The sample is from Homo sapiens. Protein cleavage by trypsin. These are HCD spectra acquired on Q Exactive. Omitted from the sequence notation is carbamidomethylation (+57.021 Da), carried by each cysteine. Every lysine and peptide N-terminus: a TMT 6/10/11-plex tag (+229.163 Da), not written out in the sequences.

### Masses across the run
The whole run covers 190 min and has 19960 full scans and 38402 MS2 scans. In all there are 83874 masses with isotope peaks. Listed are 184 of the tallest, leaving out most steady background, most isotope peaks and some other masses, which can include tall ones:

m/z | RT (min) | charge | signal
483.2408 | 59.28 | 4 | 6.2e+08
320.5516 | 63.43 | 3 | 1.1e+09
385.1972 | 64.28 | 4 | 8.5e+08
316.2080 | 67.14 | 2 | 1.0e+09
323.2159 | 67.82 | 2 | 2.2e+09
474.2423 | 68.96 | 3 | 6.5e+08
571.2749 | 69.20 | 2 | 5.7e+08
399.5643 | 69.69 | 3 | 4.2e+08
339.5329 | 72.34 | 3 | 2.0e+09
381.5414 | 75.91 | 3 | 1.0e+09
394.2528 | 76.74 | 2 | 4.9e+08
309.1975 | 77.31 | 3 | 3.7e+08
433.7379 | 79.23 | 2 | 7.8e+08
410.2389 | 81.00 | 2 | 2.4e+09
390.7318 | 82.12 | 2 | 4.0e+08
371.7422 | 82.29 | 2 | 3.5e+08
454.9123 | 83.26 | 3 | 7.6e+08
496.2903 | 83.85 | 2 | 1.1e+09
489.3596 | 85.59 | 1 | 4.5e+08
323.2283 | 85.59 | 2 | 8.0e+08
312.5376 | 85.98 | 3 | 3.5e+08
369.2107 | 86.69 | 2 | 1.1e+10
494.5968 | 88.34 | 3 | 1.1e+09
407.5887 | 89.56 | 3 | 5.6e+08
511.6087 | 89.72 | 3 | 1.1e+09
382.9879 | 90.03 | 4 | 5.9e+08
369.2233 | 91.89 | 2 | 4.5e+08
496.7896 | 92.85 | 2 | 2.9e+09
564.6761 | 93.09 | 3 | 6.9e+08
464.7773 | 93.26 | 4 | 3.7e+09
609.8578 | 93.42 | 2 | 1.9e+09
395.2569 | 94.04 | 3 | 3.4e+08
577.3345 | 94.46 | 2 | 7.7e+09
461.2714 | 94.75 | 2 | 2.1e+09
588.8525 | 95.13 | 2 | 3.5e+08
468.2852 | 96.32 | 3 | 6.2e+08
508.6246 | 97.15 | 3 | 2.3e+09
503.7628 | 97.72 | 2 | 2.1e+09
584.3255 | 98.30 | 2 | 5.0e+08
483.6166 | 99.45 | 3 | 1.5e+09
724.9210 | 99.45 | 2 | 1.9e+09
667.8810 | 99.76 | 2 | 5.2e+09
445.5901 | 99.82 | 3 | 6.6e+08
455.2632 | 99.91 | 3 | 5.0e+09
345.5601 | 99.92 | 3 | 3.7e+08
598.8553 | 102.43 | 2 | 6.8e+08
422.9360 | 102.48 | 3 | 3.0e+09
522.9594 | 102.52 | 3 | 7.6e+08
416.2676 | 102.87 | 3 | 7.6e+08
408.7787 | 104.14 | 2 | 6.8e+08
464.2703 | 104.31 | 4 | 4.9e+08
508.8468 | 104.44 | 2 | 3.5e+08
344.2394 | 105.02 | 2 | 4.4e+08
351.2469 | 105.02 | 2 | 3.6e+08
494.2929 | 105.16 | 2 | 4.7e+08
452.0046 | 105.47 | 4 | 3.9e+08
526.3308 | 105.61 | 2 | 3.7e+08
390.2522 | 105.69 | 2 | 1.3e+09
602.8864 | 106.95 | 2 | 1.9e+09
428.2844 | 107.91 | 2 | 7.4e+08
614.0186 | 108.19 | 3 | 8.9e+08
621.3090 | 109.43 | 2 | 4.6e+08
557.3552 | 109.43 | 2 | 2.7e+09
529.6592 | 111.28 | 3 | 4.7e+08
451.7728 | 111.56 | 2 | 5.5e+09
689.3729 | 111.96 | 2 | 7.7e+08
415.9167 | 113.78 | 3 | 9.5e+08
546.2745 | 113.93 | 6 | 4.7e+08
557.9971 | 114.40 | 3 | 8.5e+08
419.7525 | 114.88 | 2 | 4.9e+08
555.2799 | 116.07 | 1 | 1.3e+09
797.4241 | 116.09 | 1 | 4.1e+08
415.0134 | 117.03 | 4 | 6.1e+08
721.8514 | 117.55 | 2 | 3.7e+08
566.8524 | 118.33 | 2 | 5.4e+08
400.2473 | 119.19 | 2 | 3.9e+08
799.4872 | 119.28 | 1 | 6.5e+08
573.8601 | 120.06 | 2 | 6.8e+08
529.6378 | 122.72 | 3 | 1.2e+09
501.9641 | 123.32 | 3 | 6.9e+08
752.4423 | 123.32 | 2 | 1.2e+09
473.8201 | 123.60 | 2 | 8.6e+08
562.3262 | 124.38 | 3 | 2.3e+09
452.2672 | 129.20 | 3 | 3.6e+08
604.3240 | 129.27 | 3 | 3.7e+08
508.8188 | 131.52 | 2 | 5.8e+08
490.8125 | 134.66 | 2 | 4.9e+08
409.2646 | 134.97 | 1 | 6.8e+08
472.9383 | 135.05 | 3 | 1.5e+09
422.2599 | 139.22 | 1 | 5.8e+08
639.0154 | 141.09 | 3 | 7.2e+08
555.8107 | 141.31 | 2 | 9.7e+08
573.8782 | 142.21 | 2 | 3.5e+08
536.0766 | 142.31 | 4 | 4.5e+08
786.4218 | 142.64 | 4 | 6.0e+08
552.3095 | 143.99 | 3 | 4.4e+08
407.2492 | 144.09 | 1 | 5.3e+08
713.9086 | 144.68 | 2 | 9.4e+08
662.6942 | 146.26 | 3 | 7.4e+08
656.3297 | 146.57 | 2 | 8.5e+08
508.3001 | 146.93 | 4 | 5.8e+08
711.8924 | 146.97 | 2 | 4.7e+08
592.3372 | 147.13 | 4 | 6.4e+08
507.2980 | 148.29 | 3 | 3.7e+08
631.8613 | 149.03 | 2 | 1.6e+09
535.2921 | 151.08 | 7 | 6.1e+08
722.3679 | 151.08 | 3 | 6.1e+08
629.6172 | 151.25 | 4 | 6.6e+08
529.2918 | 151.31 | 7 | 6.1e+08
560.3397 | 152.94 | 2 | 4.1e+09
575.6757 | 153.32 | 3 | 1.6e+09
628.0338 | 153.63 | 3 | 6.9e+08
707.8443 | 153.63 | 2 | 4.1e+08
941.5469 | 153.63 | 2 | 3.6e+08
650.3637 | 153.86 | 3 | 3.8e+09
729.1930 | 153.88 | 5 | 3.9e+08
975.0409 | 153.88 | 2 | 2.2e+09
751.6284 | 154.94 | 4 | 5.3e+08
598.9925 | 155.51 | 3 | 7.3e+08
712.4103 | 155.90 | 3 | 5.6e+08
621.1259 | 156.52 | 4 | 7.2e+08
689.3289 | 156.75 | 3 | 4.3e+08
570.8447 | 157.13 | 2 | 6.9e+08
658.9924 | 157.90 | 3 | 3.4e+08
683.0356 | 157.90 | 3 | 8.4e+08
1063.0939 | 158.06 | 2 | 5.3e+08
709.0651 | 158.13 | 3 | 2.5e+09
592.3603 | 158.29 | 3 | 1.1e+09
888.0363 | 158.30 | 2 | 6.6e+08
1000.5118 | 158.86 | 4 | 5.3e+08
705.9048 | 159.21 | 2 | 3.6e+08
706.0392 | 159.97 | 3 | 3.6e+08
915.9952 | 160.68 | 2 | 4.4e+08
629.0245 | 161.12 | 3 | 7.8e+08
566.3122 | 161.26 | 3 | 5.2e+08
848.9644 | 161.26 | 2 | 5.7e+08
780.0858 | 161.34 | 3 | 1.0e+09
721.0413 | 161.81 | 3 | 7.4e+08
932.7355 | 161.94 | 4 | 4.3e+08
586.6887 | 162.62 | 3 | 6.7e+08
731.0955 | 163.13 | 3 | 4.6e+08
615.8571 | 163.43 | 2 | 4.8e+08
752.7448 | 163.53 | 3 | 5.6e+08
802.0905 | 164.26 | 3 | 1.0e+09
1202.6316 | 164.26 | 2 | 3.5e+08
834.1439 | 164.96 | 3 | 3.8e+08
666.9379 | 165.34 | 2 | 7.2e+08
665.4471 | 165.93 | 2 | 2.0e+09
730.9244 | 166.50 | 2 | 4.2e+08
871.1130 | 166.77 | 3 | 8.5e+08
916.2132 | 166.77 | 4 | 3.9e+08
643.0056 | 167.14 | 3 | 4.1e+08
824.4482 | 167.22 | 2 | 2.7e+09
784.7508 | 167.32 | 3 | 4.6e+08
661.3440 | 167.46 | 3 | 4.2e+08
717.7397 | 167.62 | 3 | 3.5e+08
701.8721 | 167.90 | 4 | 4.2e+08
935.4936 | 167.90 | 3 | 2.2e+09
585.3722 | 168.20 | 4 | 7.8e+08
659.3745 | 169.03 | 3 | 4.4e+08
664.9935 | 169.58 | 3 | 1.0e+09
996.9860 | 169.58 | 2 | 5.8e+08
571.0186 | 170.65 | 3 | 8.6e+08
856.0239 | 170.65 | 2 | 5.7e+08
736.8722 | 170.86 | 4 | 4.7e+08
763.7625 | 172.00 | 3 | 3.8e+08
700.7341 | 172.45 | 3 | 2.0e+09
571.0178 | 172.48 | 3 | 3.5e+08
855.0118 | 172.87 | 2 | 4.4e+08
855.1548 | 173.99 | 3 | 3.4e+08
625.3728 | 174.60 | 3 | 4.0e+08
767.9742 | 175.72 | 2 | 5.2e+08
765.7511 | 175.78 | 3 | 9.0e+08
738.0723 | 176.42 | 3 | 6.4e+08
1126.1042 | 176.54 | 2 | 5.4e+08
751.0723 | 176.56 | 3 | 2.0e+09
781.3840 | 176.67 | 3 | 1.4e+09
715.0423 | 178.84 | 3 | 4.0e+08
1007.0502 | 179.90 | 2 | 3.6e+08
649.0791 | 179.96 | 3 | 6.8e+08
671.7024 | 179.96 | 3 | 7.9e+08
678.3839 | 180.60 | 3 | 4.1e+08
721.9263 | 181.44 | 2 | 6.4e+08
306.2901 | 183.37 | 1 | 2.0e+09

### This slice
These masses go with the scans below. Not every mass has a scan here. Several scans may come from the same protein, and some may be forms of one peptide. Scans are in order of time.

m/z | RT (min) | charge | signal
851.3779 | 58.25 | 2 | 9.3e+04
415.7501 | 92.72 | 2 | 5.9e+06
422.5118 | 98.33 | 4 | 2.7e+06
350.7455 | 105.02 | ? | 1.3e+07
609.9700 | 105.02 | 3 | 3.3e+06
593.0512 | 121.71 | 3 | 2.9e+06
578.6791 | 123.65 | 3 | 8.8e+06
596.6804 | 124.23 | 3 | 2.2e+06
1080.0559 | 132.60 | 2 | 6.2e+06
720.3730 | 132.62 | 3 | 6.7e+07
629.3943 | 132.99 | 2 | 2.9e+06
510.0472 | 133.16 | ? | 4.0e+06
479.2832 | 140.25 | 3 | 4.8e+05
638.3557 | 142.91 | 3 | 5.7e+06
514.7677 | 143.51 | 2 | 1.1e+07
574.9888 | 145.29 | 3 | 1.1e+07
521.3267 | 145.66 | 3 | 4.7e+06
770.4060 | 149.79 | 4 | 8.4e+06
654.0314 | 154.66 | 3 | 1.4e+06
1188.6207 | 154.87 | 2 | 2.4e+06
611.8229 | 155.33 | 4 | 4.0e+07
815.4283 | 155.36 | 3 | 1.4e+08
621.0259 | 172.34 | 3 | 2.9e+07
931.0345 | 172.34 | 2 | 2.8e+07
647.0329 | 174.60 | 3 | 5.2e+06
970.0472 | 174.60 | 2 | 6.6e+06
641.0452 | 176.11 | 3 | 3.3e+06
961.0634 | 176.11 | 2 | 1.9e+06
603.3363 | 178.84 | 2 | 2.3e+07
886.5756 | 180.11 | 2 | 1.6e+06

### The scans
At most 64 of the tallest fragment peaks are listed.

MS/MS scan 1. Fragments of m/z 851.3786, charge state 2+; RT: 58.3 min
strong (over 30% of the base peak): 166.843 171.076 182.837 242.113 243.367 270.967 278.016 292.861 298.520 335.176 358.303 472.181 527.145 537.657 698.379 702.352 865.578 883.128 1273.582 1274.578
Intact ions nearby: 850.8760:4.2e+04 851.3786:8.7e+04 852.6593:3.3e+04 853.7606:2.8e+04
Explained peaks: -
Candidate: not identified

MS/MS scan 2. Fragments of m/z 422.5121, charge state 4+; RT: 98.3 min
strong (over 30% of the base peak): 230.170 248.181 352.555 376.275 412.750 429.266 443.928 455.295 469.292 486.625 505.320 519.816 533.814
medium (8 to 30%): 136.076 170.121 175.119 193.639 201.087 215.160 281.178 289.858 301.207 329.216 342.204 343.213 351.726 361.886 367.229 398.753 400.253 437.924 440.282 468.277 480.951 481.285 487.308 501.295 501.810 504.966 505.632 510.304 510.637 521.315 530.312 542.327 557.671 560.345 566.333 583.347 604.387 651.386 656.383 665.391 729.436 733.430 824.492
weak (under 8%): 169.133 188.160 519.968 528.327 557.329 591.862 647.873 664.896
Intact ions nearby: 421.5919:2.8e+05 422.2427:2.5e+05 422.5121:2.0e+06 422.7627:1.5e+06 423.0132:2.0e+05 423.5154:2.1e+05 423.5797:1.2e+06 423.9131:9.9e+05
Explained peaks:
| m/z | ion |
|---|---|
| 193.639 | b(1)^2+ |
| 230.170 | intact tag |
| 281.178 | b(5)^3+ |
| 342.204 | internal LEV |
| 343.213 | b(4)^2+ |
| 361.886 | b(7)^3+ |
| 376.275 | y(1) |
| 412.750 | b(5)-NH3^2+ |
| 437.924 | b(9)^3+ |
| 440.282 | b(2)-NH3 |
| 469.292 | b(6)-NH3^2+ |
| 487.308 | y(2)-H2O |
| 501.810 | y(6)^2+ |
| 505.320 | y(2) |
| 533.814 | b(7)-NH3^2+ |
| 542.327 | b(7)^2+ |
| 557.329 | y(7)-H2O^2+ |
| 566.333 | y(7)^2+ |
| 583.347 | b(8)-NH3^2+ |
| 591.862 | b(8)^2+ |
| 604.387 | y(3) |
| 647.873 | b(9)-NH3^2+ |
| 651.386 | y(9)^2+ |
| 656.383 | b(9)^2+ |
| 733.430 | y(4) |
| 824.492 | b(5)-NH3 |
Candidate: RAVERLEVEK (prob. 99%)

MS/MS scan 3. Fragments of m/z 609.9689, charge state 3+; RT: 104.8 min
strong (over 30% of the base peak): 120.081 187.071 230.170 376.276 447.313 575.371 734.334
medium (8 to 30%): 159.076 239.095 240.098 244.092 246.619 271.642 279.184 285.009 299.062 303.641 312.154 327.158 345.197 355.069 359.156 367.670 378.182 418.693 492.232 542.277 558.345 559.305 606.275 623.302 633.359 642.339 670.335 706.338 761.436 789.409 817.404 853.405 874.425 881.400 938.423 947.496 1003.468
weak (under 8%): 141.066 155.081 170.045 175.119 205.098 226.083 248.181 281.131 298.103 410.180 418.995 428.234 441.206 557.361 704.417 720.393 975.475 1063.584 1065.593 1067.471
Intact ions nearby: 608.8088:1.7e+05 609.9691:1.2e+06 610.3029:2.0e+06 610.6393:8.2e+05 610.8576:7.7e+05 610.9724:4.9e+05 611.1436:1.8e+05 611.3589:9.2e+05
Explained peaks:
| m/z | ion |
|---|---|
| 120.081 | immonium F |
| 159.076 | internal GE-CO |
| 187.071 | internal GE |
| 205.098 | internal FG |
| 226.083 | internal GEG-H2O |
| 230.170 | intact tag |
| 244.092 | internal GEG |
| 345.197 | b(1) |
| 376.276 | y(1) |
| 428.234 | b(2)-CH4SO |
| 447.313 | y(2) |
| 492.232 | b(2) |
| 542.277 | b(3)-CH4SO |
| 557.361 | y(3)-H2O |
| 558.345 | y(3)-NH3 |
| 575.371 | y(3) |
| 606.275 | b(3) |
| 670.335 | b(4)-CH4SO |
| 704.417 | y(4) |
| 706.338 | a(4) |
| 734.334 | b(4) |
| 761.436 | y(5) |
| 817.404 | b(5)-CH4SO |
| 853.405 | a(5) |
| 874.425 | b(6)-CH4SO |
| 881.400 | b(5) |
| 938.423 | b(6) |
| 947.496 | y(7) |
| 1003.468 | b(7)-CH4SO |
| 1067.471 | b(7) |
Candidate: DM(ox)NQFGEGEQAK (prob. 99%)

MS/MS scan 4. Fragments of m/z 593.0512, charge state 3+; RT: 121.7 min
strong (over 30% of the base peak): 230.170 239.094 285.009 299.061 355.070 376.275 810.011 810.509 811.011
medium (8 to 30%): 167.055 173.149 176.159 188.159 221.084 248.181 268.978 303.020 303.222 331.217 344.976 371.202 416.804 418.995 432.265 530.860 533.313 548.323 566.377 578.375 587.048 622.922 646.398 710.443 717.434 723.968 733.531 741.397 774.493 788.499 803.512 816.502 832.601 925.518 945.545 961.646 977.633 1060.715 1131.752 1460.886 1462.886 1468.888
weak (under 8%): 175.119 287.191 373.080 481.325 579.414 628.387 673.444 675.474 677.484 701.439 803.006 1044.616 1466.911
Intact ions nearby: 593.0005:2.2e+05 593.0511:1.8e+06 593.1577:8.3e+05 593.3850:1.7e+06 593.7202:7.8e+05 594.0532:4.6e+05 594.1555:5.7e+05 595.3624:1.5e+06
Explained peaks:
| m/z | ion |
|---|---|
| 230.170 | intact tag |
| 303.222 | a(1) |
| 331.217 | b(1) |
| 376.275 | y(1) |
| 416.804 | y(3)^2+ |
| 432.265 | b(2) |
| 481.325 | y(4)^2+ |
| 530.860 | y(5)^2+ |
| 533.313 | b(3) |
| 566.377 | y(6)^2+ |
| 587.048 | precursor-H2O^3+ |
| 622.922 | y(7)^2+ |
| 628.387 | b(4)-H2O |
| 646.398 | b(4) |
| 673.444 | y(8)^2+ |
| 701.439 | b(9)^2+ |
| 717.434 | b(5) |
| 723.968 | y(9)^2+ |
| 733.531 | y(2) |
| 816.502 | b(6) |
| 832.601 | y(3) |
| 945.545 | b(7) |
| 961.646 | y(4) |
| 1044.616 | b(8) |
| 1060.715 | y(5) |
| 1131.752 | y(6) |
Candidate: TTTIAVEVKK (prob. 99%)

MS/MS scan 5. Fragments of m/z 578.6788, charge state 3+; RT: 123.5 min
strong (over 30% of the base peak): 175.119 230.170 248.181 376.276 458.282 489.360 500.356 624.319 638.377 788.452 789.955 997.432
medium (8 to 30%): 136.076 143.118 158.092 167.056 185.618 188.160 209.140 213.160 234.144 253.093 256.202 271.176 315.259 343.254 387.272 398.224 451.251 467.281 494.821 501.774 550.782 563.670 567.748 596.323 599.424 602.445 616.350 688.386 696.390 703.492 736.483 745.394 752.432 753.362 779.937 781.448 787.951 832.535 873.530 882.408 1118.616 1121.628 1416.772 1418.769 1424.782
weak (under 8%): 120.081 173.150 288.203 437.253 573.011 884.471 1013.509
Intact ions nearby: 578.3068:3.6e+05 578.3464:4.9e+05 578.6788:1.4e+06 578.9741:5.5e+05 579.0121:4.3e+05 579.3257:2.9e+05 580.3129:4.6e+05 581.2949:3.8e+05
Explained peaks:
| m/z | ion |
|---|---|
| 230.170 | intact tag |
| 315.259 | a(1) |
| 343.254 | b(1) |
| 376.276 | y(1) |
| 451.251 | b(6)^2+ |
| 458.282 | b(2) |
| 489.360 | y(2) |
| 494.821 | y(6)^2+ |
| 602.445 | y(3) |
| 616.350 | b(4) |
| 638.377 | y(9)^2+ |
| 703.492 | y(4) |
| 745.394 | b(5) |
| 832.535 | y(5) |
| 884.471 | b(6)-NH3 |
| 1013.509 | b(7)-NH3 |
Candidate: IDGTERETILK at M+1 (prob. 99%)

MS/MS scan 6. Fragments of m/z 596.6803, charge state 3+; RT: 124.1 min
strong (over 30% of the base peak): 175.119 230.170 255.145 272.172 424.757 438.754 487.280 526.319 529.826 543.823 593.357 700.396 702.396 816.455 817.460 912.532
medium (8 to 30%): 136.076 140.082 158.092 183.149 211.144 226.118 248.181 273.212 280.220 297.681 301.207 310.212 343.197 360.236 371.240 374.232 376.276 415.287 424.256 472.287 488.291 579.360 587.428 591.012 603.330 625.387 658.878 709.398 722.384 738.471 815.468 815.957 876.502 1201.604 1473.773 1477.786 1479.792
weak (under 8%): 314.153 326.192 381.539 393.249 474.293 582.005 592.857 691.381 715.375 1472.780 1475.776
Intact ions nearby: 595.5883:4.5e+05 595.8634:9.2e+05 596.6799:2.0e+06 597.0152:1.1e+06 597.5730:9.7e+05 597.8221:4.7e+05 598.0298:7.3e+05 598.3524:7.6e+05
Explained peaks:
| m/z | ion |
|---|---|
| 158.092 | y(1)-NH3 |
| 175.119 | y(1) |
| 183.149 | internal PI-CO |
| 211.144 | internal PI |
| 230.170 | intact tag |
| 255.145 | y(2)-NH3 |
| 272.172 | y(2) |
| 310.212 | internal PIV |
| 371.240 | y(3) |
| 374.232 | b(2)^2+ |
| 438.754 | b(3)^2+ |
| 472.287 | y(4) |
| 487.280 | b(4)^2+ |
| 543.823 | b(5)^2+ |
| 587.428 | b(1) |
| 593.357 | b(6)^2+ |
| 603.330 | y(5) |
| 658.878 | b(7)^2+ |
| 700.396 | b(8)-H2O^2+ |
| 702.396 | y(6) |
| 709.398 | b(8)^2+ |
| 876.502 | b(3) |
| 912.532 | y(8) |
| 1201.604 | y(10) |
Candidate: KCEPIVMTVPR (prob. 99%)

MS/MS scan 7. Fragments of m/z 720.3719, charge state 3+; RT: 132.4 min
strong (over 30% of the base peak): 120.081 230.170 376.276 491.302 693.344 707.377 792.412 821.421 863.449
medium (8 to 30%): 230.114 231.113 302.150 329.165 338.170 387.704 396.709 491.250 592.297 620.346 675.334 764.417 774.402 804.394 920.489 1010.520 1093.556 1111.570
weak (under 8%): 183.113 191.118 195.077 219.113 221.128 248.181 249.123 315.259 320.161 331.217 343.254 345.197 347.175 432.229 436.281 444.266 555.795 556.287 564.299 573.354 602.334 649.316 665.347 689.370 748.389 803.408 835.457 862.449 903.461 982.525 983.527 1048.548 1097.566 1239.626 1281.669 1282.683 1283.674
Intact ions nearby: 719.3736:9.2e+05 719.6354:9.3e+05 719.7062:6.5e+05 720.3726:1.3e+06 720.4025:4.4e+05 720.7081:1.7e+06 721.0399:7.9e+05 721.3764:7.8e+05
Explained peaks:
| m/z | ion |
|---|---|
| 120.081 | immonium F |
| 191.118 | internal AF-CO |
| 219.113 | internal AF |
| 221.128 | internal FT-CO |
| 230.114 | internal TQ |
| 230.170 | intact tag |
| 231.113 | internal FT-H2O |
| 249.123 | internal FT |
| 302.150 | internal AFT-H2O |
| 320.161 | internal AFT |
| 331.217 | b(1) |
| 376.276 | y(1) |
| 491.250 | b(2) |
| 491.302 | y(2) |
| 564.299 | a(3) |
| 592.297 | b(3) |
| 602.334 | y(3)-H2O |
| 620.346 | y(3) |
| 665.347 | a(4) |
| 675.334 | b(4)-H2O |
| 689.370 | y(4)-H2O |
| 693.344 | b(4) |
| 707.377 | y(4) |
| 764.417 | a(5) |
| 774.402 | b(5)-H2O |
| 792.412 | b(5) |
| 803.408 | y(5)-H2O |
| 804.394 | y(5)-NH3 |
| 821.421 | y(5) |
| 835.457 | a(6) |
| 863.449 | b(6) |
| 903.461 | y(6)-NH3 |
| 920.489 | y(6) |
| 982.525 | a(7) |
| 1010.520 | b(7) |
| 1048.548 | y(7) |
| 1093.556 | b(8)-H2O |
| 1111.570 | b(8) |
| 1239.626 | b(9) |
Candidate: TCTTVAFTQVNSEDK (prob. 99%)

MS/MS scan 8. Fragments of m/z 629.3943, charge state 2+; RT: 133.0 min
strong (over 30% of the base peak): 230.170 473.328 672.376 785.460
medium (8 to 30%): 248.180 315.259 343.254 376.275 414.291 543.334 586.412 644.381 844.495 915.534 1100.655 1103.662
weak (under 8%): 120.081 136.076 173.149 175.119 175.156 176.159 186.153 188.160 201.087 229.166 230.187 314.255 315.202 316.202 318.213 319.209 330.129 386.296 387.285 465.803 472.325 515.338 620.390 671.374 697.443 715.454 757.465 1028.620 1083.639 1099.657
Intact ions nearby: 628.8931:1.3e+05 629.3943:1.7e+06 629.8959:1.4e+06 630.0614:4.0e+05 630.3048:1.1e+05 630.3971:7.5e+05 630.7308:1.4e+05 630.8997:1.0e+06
Explained peaks:
| m/z | ion |
|---|---|
| 201.087 | internal AE |
| 230.170 | intact tag |
| 315.259 | a(1) |
| 330.129 | internal AEE |
| 343.254 | b(1) |
| 376.275 | y(1) |
| 386.296 | a(2) |
| 414.291 | b(2) |
| 473.328 | y(2) |
| 515.338 | a(3) |
| 543.334 | b(3) |
| 586.412 | y(3) |
| 620.390 | precursor-H2O^2+ |
| 644.381 | a(4) |
| 672.376 | b(4) |
| 697.443 | y(4)-H2O |
| 715.454 | y(4) |
| 757.465 | a(5) |
| 785.460 | b(5) |
| 844.495 | y(5) |
| 915.534 | y(6) |
Candidate: IAEELPK (prob. 99%)

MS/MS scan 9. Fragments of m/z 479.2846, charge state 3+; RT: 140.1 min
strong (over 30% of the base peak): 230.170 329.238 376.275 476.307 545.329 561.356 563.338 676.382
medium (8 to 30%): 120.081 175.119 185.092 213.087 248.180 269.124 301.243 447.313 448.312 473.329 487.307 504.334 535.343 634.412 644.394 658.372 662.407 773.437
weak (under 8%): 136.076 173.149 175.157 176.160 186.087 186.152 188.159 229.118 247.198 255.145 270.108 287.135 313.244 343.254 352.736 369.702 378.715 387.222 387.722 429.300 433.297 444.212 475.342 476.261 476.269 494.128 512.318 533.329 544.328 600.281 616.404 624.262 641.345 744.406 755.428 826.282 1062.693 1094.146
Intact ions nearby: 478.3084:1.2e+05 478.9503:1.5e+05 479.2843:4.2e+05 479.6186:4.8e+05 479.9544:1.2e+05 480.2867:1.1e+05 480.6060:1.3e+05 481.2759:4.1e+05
Explained peaks:
| m/z | ion |
|---|---|
| 120.081 | immonium F |
| 185.092 | internal PD-CO |
| 186.087 | internal GQ |
| 213.087 | internal PD |
| 230.170 | intact tag |
| 270.108 | internal PDG |
| 301.243 | a(1) |
| 329.238 | b(1) |
| 376.275 | y(1) |
| 387.222 | y(5)^2+ |
| 387.722 | y(5)^2+ isotope |
| 448.312 | a(2) |
| 476.307 | b(2) |
| 487.307 | y(2)-NH3 |
| 504.334 | y(2) |
| 535.343 | a(3) |
| 544.328 | y(3)-NH3 |
| 545.329 | b(3)-H2O |
| 561.356 | y(3) |
| 563.338 | b(3) |
| 634.412 | a(4) |
| 644.394 | b(4)-H2O |
| 658.372 | y(4)-H2O |
| 662.407 | b(4) |
| 676.382 | y(4) |
| 755.428 | y(5)-H2O |
| 773.437 | y(5) |
Candidate: VFSVPDGQK at M+1 (prob. 99%)

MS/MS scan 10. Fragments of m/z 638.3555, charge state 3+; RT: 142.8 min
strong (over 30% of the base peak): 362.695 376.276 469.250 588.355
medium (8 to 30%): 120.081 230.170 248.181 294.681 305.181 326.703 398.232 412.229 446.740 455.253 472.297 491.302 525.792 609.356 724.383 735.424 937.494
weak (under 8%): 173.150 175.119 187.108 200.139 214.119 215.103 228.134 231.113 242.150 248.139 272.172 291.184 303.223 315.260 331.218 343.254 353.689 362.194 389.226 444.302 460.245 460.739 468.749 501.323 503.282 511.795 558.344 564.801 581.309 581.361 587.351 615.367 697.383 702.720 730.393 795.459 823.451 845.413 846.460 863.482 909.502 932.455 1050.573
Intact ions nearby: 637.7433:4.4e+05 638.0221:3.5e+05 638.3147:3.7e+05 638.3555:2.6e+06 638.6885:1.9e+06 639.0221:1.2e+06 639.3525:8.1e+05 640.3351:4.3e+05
Explained peaks:
| m/z | ion |
|---|---|
| 120.081 | immonium F |
| 187.108 | internal DV-CO |
| 200.139 | internal NI-CO |
| 214.119 | internal VN |
| 215.103 | internal DV |
| 228.134 | internal NI |
| 230.170 | intact tag |
| 242.150 | internal IQ |
| 294.681 | y(3)^2+ |
| 305.181 | b(3)^2+ |
| 315.260 | a(1) |
| 343.254 | b(1) |
| 353.689 | b(4)-H2O^2+ |
| 362.695 | b(4)^2+ |
| 376.276 | y(1) |
| 412.229 | b(5)^2+ |
| 444.302 | a(2) |
| 460.245 | b(6)-H2O^2+ |
| 460.739 | b(6)-NH3^2+ |
| 469.250 | b(6)^2+ |
| 472.297 | b(2) |
| 491.302 | y(2) |
| 525.792 | b(7)^2+ |
| 581.309 | b(8)-NH3^2+ |
| 581.361 | a(3) |
| 588.355 | y(3) |
| 609.356 | b(3) |
| 724.383 | b(4) |
| 735.424 | y(4) |
| 795.459 | a(5) |
| 823.451 | b(5) |
| 846.460 | y(5)-NH3 |
| 863.482 | y(5) |
| 909.502 | a(6) |
| 937.494 | b(6) |
| 1050.573 | b(7) |
Candidate: LEHDVNIQFPDK (prob. 99%)

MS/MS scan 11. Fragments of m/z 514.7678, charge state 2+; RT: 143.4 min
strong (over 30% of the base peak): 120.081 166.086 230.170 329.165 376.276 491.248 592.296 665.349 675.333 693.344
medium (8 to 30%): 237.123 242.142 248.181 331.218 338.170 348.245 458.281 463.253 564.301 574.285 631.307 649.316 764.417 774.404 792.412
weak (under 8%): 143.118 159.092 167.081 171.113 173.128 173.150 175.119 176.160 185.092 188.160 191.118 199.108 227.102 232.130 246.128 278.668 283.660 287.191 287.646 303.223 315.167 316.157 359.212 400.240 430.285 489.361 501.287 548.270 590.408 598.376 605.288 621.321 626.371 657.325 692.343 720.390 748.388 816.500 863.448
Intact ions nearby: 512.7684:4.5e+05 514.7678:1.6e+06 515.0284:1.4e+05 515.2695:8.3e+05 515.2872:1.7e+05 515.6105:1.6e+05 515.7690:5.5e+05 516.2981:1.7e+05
Against scan 7, the neutral mass is about 1130.57 Da lighter. The peaks in common include scan 7's b(1), b(2), b(3), b(4), b(5) and b(6).
Explained peaks:
| m/z | ion |
|---|---|
| 120.081 | immonium F |
| 143.118 | internal VA-CO |
| 166.086 | y(1) |
| 171.113 | internal VA |
| 230.170 | intact tag |
| 237.123 | y(2) |
| 303.223 | a(1) |
| 331.218 | b(1) |
| 463.253 | a(2) |
| 491.248 | b(2) |
| 564.301 | a(3) |
| 574.285 | b(3)-H2O |
| 592.296 | b(3) |
| 665.349 | a(4) |
| 675.333 | b(4)-H2O |
| 693.344 | b(4) |
| 764.417 | a(5) |
| 774.404 | b(5)-H2O |
| 792.412 | b(5) |
| 863.448 | b(6) |
Candidate: TCTTVAF (prob. 99%)

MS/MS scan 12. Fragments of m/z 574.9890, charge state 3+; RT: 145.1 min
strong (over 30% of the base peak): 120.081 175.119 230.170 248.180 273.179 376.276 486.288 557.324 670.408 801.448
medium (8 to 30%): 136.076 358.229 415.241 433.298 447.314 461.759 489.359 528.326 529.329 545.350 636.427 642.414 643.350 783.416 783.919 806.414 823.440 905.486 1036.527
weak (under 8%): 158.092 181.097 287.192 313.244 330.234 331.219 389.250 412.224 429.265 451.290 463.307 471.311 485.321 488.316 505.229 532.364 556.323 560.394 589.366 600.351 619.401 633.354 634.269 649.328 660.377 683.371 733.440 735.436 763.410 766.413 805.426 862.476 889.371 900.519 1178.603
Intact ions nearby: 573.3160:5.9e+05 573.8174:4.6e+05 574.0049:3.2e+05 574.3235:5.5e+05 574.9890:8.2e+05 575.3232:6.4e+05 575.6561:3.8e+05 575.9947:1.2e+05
Explained peaks:
| m/z | ion |
|---|---|
| 136.076 | immonium Y |
| 158.092 | y(1)-NH3 |
| 175.119 | y(1) |
| 230.170 | intact tag |
| 273.179 | y(4)^2+ |
| 287.192 | b(1) |
| 330.234 | a(2) |
| 331.219 | y(2) |
| 358.229 | b(2) |
| 412.224 | y(6)^2+ |
| 415.241 | y(3)-NH3 |
| 429.265 | b(3) |
| 461.759 | y(7)^2+ |
| 486.288 | b(4) |
| 528.326 | y(4)-NH3 |
| 529.329 | a(5) |
| 545.350 | y(4) |
| 557.324 | b(5) |
| 642.414 | a(6) |
| 643.350 | y(5)-NH3 |
| 660.377 | y(5) |
| 670.408 | b(6) |
| 683.371 | y(12)^2+ |
| 766.413 | b(13)-NH3^2+ |
| 801.448 | b(7) |
| 805.426 | y(6)-H2O |
| 806.414 | y(6)-NH3 |
| 823.440 | y(6) |
| 900.519 | b(8) |
| 905.486 | y(7)-NH3 |
| 1036.527 | y(8)-NH3 |
| 1178.603 | b(10) |
Candidate: GAAGALMVYDITRR (prob. 99%)

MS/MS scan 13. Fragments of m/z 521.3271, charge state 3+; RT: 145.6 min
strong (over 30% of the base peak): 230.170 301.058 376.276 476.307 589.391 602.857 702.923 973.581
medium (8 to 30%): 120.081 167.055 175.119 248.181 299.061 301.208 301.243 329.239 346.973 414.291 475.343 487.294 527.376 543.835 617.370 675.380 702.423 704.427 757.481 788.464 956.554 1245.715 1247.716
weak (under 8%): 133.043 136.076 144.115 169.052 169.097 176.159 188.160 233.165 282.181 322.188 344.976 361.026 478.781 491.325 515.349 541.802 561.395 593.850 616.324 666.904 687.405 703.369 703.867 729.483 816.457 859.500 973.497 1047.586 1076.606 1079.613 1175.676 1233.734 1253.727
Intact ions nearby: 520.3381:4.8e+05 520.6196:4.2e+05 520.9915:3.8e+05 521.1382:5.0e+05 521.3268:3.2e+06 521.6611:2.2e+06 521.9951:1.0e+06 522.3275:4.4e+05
Explained peaks:
| m/z | ion |
|---|---|
| 120.081 | immonium F |
| 133.043 | immonium C(cam) |
| 169.097 | internal PA |
| 230.170 | intact tag |
| 282.181 | internal LPA |
| 301.243 | a(1) |
| 329.239 | b(1) |
| 376.276 | y(1) |
| 476.307 | b(2) |
| 478.781 | y(6)-NH3^2+ |
| 487.294 | y(6)^2+ |
| 515.349 | y(2)-NH3 |
| 543.835 | y(7)^2+ |
| 561.395 | a(3) |
| 589.391 | b(3) |
| 593.850 | b(8)^2+ |
| 617.370 | y(8)^2+ |
| 675.380 | y(3)-NH3 |
| 729.483 | a(5) |
| 757.481 | b(5) |
| 788.464 | y(4)-NH3 |
| 859.500 | y(5)-NH3 |
| 956.554 | y(6)-NH3 |
| 973.581 | y(6) |
| 1233.734 | y(8) |
Candidate: VFLPALCRK (prob. 98%)

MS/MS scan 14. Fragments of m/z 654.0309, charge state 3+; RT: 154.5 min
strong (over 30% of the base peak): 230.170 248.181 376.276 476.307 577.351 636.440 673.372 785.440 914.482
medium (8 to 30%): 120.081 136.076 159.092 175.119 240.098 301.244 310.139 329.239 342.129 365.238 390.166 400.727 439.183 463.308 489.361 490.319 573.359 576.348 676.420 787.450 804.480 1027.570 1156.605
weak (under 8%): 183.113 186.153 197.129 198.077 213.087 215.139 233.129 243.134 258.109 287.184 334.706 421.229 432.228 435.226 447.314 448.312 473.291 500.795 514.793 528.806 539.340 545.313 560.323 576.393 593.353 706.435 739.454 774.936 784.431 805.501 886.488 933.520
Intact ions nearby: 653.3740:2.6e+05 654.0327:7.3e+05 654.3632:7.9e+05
Explained peaks:
| m/z | ion |
|---|---|
| 120.081 | immonium F |
| 213.087 | internal PD |
| 215.139 | internal EI-CO |
| 230.170 | intact tag |
| 240.098 | internal EQ-H2O |
| 243.134 | internal EI |
| 258.109 | internal EQ |
| 301.244 | a(1) |
| 310.139 | internal PPD |
| 329.239 | b(1) |
| 342.129 | internal PDE |
| 376.276 | y(1) |
| 439.183 | internal PPDE |
| 448.312 | a(2) |
| 473.291 | y(2)-NH3 |
| 476.307 | b(2) |
| 490.319 | y(2) |
| 560.323 | y(3)-NH3 |
| 573.359 | b(3) |
| 577.351 | y(3) |
| 676.420 | y(4) |
| 785.440 | b(5) |
| 787.450 | y(5)-NH3 |
| 804.480 | y(5) |
| 886.488 | a(6) |
| 914.482 | b(6) |
| 933.520 | y(6) |
| 1027.570 | b(7) |
| 1156.605 | b(8) |
Candidate: VFPPDEIEQVSNK (prob. 99%)

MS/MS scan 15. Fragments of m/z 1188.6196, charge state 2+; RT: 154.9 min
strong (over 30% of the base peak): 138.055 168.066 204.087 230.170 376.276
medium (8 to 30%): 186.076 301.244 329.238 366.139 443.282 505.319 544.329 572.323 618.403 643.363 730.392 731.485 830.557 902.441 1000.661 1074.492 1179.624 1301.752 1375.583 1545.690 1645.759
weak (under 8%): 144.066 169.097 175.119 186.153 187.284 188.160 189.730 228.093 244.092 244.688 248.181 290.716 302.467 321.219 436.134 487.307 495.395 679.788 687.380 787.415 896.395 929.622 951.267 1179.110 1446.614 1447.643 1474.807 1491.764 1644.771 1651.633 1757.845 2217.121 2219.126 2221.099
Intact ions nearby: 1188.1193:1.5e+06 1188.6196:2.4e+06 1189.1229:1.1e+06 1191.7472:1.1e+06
Explained peaks: -
Candidate: not identified

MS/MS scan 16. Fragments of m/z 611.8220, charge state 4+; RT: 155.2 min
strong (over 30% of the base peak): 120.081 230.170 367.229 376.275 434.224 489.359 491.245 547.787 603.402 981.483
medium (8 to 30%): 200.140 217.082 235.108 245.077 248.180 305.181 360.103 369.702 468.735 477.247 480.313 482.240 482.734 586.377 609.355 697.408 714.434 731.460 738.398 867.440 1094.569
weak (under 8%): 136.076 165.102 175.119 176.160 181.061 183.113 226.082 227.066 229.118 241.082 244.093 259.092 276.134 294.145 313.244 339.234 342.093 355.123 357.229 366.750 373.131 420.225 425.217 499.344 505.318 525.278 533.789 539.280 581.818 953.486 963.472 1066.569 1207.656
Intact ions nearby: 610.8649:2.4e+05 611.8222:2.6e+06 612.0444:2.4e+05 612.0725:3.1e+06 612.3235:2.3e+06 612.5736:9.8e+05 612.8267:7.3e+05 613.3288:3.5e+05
Explained peaks:
| m/z | ion |
|---|---|
| 120.081 | immonium F |
| 217.082 | internal DE-CO |
| 226.082 | internal EN-H2O |
| 227.066 | internal DE-H2O |
| 229.118 | internal ID |
| 230.170 | intact tag |
| 241.082 | internal EE-H2O |
| 244.093 | internal EN |
| 245.077 | internal DE |
| 259.092 | internal EE |
| 276.134 | internal FQ |
| 305.181 | b(3)^2+ |
| 339.234 | a(1) |
| 342.093 | internal DED-H2O |
| 360.103 | internal DED |
| 367.229 | b(1) |
| 369.702 | b(4)^2+ |
| 376.275 | y(1) |
| 425.217 | b(5)-H2O^2+ |
| 434.224 | b(5)^2+ |
| 480.313 | b(2) |
| 482.240 | b(6)-H2O^2+ |
| 482.734 | b(6)-NH3^2+ |
| 489.359 | y(2) |
| 491.245 | b(6)^2+ |
| 547.787 | b(7)^2+ |
| 586.377 | y(3)-NH3 |
| 603.402 | y(3) |
| 609.355 | b(3) |
| 714.434 | y(4)-NH3 |
| 731.460 | y(4) |
| 738.398 | b(4) |
| 867.440 | b(5) |
| 953.486 | a(6) |
| 963.472 | b(6)-H2O |
| 981.483 | b(6) |
| 1066.569 | a(7) |
| 1094.569 | b(7) |
| 1207.656 | b(8) |
Candidate: HIEEENLIDEDFQNLK (prob. 99%)

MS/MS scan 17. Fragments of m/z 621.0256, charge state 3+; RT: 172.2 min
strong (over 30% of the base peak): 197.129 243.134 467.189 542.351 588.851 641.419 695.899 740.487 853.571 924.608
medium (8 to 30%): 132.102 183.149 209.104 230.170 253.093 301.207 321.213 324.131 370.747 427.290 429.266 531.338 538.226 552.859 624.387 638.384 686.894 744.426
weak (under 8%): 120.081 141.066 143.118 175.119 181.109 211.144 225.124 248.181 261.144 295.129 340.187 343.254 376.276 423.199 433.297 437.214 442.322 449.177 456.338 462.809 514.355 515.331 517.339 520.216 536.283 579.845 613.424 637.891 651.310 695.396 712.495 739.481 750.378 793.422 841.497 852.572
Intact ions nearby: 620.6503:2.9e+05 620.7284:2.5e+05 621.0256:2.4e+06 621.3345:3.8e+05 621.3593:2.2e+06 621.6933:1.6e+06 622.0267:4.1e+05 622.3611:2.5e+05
Explained peaks:
| m/z | ion |
|---|---|
| 132.102 | y(1) |
| 181.109 | internal AH-CO |
| 183.149 | internal PI-CO |
| 209.104 | internal AH |
| 211.144 | internal PI |
| 230.170 | intact tag |
| 243.134 | y(2)-H2O |
| 253.093 | internal HD |
| 261.144 | y(2) |
| 301.207 | b(1) |
| 324.131 | internal AHD |
| 340.187 | internal PIE |
| 423.199 | internal AHDV |
| 429.266 | b(2) |
| 437.214 | internal IAHD |
| 467.189 | internal HDVD |
| 514.355 | a(3) |
| 531.338 | b(8)^2+ |
| 542.351 | b(3) |
| 579.845 | b(9)-H2O^2+ |
| 588.851 | b(9)^2+ |
| 613.424 | a(4) |
| 624.387 | b(4)-NH3 |
| 638.384 | b(10)^2+ |
| 641.419 | b(4) |
| 686.894 | b(11)-H2O^2+ |
| 695.899 | b(11)^2+ |
| 712.495 | a(5) |
| 740.487 | b(5) |
| 744.426 | b(12)^2+ |
| 853.571 | b(6) |
| 924.608 | b(7) |
Candidate: AQLVVIAHDVDPIEL (prob. 99%)

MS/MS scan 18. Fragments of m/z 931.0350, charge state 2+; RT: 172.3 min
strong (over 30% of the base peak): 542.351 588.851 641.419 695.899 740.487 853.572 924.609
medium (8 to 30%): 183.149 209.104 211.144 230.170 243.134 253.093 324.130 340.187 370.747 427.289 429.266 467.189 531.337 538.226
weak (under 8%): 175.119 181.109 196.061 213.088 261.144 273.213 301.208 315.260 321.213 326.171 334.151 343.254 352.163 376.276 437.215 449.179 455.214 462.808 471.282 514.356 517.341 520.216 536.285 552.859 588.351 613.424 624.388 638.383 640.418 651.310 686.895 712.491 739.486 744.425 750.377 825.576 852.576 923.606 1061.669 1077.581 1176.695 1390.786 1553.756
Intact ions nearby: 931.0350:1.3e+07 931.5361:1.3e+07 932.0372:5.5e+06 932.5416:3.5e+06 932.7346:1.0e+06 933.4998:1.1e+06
The same neutral mass as scan 17, in a different charge state and at about the same time. The peaks in common include scan 17's b(6), b(7), b(8)^2+, b(9)^2+, b(10)^2+, b(11)^2+, b(12)^2+ and y(2).
Explained peaks:
| m/z | ion |
|---|---|
| 181.109 | internal AH-CO |
| 183.149 | internal PI-CO |
| 209.104 | internal AH |
| 211.144 | internal PI |
| 213.088 | internal DP |
| 230.170 | intact tag |
| 243.134 | y(2)-H2O |
| 253.093 | internal HD |
| 261.144 | y(2) |
| 273.213 | a(1) |
| 301.208 | b(1) |
| 324.130 | internal AHD |
| 326.171 | internal DPI |
| 340.187 | internal PIE |
| 352.163 | internal HDV |
| 429.266 | b(2) |
| 437.215 | internal IAHD |
| 455.214 | internal DPIE |
| 467.189 | internal HDVD |
| 471.282 | y(4) |
| 514.356 | a(3) |
| 531.337 | b(8)^2+ |
| 542.351 | b(3) |
| 588.851 | b(9)^2+ |
| 613.424 | a(4) |
| 624.388 | b(4)-NH3 |
| 638.383 | b(10)^2+ |
| 641.419 | b(4) |
| 686.895 | b(11)-H2O^2+ |
| 695.899 | b(11)^2+ |
| 712.491 | a(5) |
| 740.487 | b(5) |
| 744.425 | b(12)^2+ |
| 825.576 | a(6) |
| 853.572 | b(6) |
| 924.609 | b(7) |
| 1061.669 | b(8) |
| 1176.695 | b(9) |
| 1390.786 | b(11) |
Candidate: AQLVVIAHDVDPIEL (prob. 99%)

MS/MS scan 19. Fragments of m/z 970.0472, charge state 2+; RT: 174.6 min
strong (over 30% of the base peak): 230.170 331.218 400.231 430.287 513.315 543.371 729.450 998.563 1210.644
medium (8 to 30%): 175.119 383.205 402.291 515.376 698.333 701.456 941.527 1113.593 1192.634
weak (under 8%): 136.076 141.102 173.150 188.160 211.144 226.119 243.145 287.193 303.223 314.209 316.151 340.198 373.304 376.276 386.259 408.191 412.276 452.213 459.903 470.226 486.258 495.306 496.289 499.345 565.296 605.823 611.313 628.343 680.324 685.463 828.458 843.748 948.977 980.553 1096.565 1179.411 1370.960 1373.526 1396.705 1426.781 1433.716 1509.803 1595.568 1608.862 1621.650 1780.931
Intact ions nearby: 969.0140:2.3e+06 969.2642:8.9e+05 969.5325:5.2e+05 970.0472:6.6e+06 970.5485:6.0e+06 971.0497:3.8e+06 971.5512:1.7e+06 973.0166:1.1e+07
Explained peaks:
| m/z | ion |
|---|---|
| 175.119 | y(1) |
| 211.144 | internal IP |
| 226.119 | internal PAG |
| 230.170 | intact tag |
| 303.223 | a(1) |
| 314.209 | internal LSL |
| 316.151 | internal SLD |
| 331.218 | b(1) |
| 383.205 | y(4)-NH3 |
| 400.231 | y(4) |
| 402.291 | a(2) |
| 412.276 | b(2)-H2O |
| 430.287 | b(2) |
| 470.226 | internal PN(deam)GLS |
| 496.289 | y(5)-NH3 |
| 513.315 | y(5) |
| 515.376 | a(3) |
| 543.371 | b(3) |
| 605.823 | y(12)^2+ |
| 611.313 | y(6)-NH3 |
| 628.343 | y(6) |
| 701.456 | a(4) |
| 729.450 | b(4) |
| 828.458 | y(8) |
| 941.527 | b(6) |
| 1096.565 | y(11)-NH3 |
| 1113.593 | y(11) |
| 1192.634 | y(12)-H2O |
| 1210.644 | y(12) |
| 1426.781 | b(11) |
| 1509.803 | y(14) |
Candidate: TVLWPN(deam)GLSLDIPAGR (prob. 99%)

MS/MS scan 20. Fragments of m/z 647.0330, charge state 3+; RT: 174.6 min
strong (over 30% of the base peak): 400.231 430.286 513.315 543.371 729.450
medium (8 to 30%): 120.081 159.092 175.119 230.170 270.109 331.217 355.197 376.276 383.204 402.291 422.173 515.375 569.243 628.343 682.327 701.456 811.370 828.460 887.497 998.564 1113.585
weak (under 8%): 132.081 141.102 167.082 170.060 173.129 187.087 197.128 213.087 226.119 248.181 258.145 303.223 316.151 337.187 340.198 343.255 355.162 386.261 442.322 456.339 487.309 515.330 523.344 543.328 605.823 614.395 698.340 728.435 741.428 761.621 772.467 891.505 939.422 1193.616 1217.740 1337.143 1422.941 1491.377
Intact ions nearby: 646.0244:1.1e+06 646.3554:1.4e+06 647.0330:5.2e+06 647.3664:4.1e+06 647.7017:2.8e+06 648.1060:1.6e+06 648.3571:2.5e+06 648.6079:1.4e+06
The same neutral mass as scan 19, at another charge and at about the same time. Shared peaks include scan 19's b(4), y(1), y(4), y(5), y(6), y(8), y(11) and y(12)^2+.
Explained peaks:
| m/z | ion |
|---|---|
| 159.092 | immonium W |
| 175.119 | y(1) |
| 213.087 | internal PN(deam) |
| 226.119 | internal PAG |
| 230.170 | intact tag |
| 258.145 | internal GLS |
| 270.109 | internal PN(deam)G |
| 303.223 | a(1) |
| 316.151 | internal SLD |
| 331.217 | b(1) |
| 383.204 | y(4)-NH3 |
| 400.231 | y(4) |
| 402.291 | a(2) |
| 430.286 | b(2) |
| 513.315 | y(5) |
| 515.375 | a(3) |
| 543.371 | b(3) |
| 605.823 | y(12)^2+ |
| 628.343 | y(6) |
| 701.456 | a(4) |
| 729.450 | b(4) |
| 741.428 | y(7) |
| 828.460 | y(8) |
| 998.564 | b(7) |
| 1113.585 | y(11) |
| 1193.616 | y(12)-NH3 |
Candidate: TVLWPN(deam)GLSLDIPAGR (prob. 98%)

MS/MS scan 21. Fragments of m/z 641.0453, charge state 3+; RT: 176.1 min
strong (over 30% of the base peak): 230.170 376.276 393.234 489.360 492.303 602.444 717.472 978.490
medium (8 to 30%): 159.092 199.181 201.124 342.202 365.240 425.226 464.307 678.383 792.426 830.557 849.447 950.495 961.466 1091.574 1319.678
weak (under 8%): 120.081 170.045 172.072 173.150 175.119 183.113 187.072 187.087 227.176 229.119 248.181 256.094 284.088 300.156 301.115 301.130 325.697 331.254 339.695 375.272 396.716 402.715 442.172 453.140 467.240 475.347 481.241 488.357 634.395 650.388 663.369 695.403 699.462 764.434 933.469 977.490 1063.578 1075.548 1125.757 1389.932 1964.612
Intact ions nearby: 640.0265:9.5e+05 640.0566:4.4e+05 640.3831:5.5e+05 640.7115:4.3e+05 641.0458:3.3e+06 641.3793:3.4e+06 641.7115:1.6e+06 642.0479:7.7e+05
Explained peaks:
| m/z | ion |
|---|---|
| 159.092 | immonium W |
| 172.072 | internal NG |
| 187.072 | internal GE |
| 199.181 | internal LL-CO |
| 201.124 | internal LD-CO |
| 227.176 | internal LL |
| 229.119 | internal LD |
| 230.170 | intact tag |
| 300.156 | internal GEL |
| 301.115 | internal NGE |
| 301.130 | internal WN |
| 342.202 | internal LLD |
| 365.240 | a(1) |
| 376.276 | y(1) |
| 393.234 | b(1) |
| 464.307 | a(2) |
| 489.360 | y(2) |
| 492.303 | b(2) |
| 602.444 | y(3) |
| 650.388 | a(3) |
| 678.383 | b(3) |
| 699.462 | y(4)-H2O |
| 717.472 | y(4) |
| 764.434 | a(4) |
| 792.426 | b(4) |
| 830.557 | y(5) |
| 849.447 | b(5) |
| 950.495 | a(6) |
| 961.466 | b(6)-NH3 |
| 978.490 | b(6) |
| 1063.578 | a(7) |
| 1091.574 | b(7) |
| 1319.678 | b(9) |
Candidate: YVWNGELLDIIK (prob. 99%)

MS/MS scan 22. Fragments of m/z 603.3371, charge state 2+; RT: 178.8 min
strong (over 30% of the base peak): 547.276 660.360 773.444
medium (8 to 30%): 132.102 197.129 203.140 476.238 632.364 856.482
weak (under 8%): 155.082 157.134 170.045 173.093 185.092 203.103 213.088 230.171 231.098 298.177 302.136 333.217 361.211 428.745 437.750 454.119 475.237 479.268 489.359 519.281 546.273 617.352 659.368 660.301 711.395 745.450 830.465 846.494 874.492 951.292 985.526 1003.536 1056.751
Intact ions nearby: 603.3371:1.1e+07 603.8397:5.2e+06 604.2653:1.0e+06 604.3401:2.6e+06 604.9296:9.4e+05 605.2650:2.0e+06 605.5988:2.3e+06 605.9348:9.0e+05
Explained peaks:
| m/z | ion |
|---|---|
| 132.102 | y(1) |
| 203.103 | internal TE-CO |
| 203.140 | y(2) |
| 213.088 | internal TE-H2O |
| 230.171 | intact tag |
| 231.098 | internal TE |
| 302.136 | internal TEA |
| 333.217 | a(1) |
| 361.211 | b(1) |
| 476.238 | b(2) |
| 519.281 | a(3) |
| 547.276 | b(3) |
| 632.364 | a(4) |
| 660.360 | b(4) |
| 745.450 | a(5) |
| 773.444 | b(5) |
| 846.494 | a(6) |
| 856.482 | b(6)-H2O |
| 874.492 | b(6) |
| 985.526 | b(7)-H2O |
| 1003.536 | b(7) |
Candidate: MDAILTEAI (prob. 99%)

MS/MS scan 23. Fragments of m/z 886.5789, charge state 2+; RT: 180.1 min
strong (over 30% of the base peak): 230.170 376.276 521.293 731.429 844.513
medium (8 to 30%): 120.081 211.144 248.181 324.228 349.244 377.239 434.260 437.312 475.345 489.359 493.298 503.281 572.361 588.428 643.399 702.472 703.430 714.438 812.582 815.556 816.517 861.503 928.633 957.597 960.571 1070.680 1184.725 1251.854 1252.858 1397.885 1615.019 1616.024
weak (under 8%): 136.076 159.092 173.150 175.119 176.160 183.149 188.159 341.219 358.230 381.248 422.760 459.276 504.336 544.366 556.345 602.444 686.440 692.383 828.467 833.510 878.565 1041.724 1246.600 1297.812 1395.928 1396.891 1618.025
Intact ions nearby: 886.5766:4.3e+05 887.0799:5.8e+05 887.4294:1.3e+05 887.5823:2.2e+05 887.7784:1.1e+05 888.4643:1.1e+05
Explained peaks:
| m/z | ion |
|---|---|
| 120.081 | immonium F |
| 183.149 | internal PI-CO |
| 211.144 | internal PI |
| 230.170 | intact tag |
| 324.228 | internal PII |
| 341.219 | internal ILN |
| 349.244 | a(1) |
| 376.276 | y(1) |
| 377.239 | b(1) |
| 434.260 | b(2) |
| 437.312 | internal PIII |
| 475.345 | y(2) |
| 493.298 | a(3) |
| 503.281 | b(3)-H2O |
| 521.293 | b(3) |
| 588.428 | y(3) |
| 702.472 | y(4) |
| 703.430 | a(5) |
| 731.429 | b(5) |
| 815.556 | y(5) |
| 816.517 | a(6) |
| 844.513 | b(6) |
| 928.633 | y(6) |
| 957.597 | b(7) |
| 1041.724 | y(7) |
| 1070.680 | b(8) |
| 1184.725 | b(9) |
| 1251.854 | y(9) |
| 1252.858 | y(9) isotope |
| 1297.812 | b(10) |
Candidate: FGSPIIILNLVK (prob. 99%)

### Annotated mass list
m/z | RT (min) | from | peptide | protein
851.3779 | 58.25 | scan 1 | unknown | -
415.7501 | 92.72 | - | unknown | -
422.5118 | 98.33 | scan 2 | RAVERLEVEK | HDLBP
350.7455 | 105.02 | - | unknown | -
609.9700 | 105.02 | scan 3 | DM(ox)NQFGEGEQAK | HDLBP
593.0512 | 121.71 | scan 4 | TTTIAVEVKK | HDLBP
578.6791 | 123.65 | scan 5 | IDGTERETILK at M+1 | LRP1 (or a close relative)
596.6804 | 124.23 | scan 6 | KCEPIVMTVPR | CORO1B
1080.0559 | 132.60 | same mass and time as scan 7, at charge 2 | TCTTVAFTQVNSEDK | RPL7A
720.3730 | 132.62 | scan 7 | TCTTVAFTQVNSEDK | RPL7A
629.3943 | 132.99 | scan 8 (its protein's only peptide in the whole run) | IAEELPK | EXOSC10 (rests on one peptide)
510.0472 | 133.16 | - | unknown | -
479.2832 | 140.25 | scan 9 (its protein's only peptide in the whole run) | VFSVPDGQK at M+1 | WIPI1 (rests on one peptide)
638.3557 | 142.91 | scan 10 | LEHDVNIQFPDK | HDLBP
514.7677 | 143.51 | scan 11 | TCTTVAF | RPL7A
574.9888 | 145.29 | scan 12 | GAAGALMVYDITRR | RAB14
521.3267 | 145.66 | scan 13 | VFLPALCRK | RPL7A
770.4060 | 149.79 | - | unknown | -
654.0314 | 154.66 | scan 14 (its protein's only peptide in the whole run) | VFPPDEIEQVSNK | MTCH1 (rests on one peptide)
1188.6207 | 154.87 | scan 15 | unknown | -
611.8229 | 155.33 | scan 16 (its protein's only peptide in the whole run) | HIEEENLIDEDFQNLK | MUC13 (rests on one peptide)
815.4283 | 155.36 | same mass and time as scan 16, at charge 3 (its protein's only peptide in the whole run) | HIEEENLIDEDFQNLK | MUC13 (rests on one peptide)
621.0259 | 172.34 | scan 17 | AQLVVIAHDVDPIEL | RPL7A
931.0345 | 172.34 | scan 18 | AQLVVIAHDVDPIEL | RPL7A
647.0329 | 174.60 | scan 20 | TVLWPN(deam)GLSLDIPAGR | LRP1
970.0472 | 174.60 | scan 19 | TVLWPN(deam)GLSLDIPAGR | LRP1
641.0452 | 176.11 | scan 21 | YVWNGELLDIIK | FIG4
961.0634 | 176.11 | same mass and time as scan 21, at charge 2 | YVWNGELLDIIK | FIG4
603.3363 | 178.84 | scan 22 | MDAILTEAI | HP1BP3
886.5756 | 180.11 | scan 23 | FGSPIIILNLVK | FIG4

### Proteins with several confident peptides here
- Scans 2, 3, 4 and 10: 4 peptides of Vigilin (HDLBP, Q00341). These scans cover residues 91-102, 222-231, 295-304 and 1080-1091 of its 1268 residues.
- Scans 5, 19 and 20: 2 peptides of Prolow-density lipoprotein receptor-related protein 1 (LRP1, Q07954). These scans cover residues 588-598 and 697-712 of its 4544 residues. 1 of the peptides could also come from a close relative.
- Scans 7, 11, 13, 17 and 18: 4 peptides of Large ribosomal subunit protein eL8 (RPL7A, P62424). These scans cover residues 152-166, 168-176 and 198-212 of its 266 residues.
- Scans 21 and 23: 2 peptides of Polyphosphoinositide phosphatase (FIG4, Q92562). These scans cover residues 228-239 and 368-379 of its 907 residues.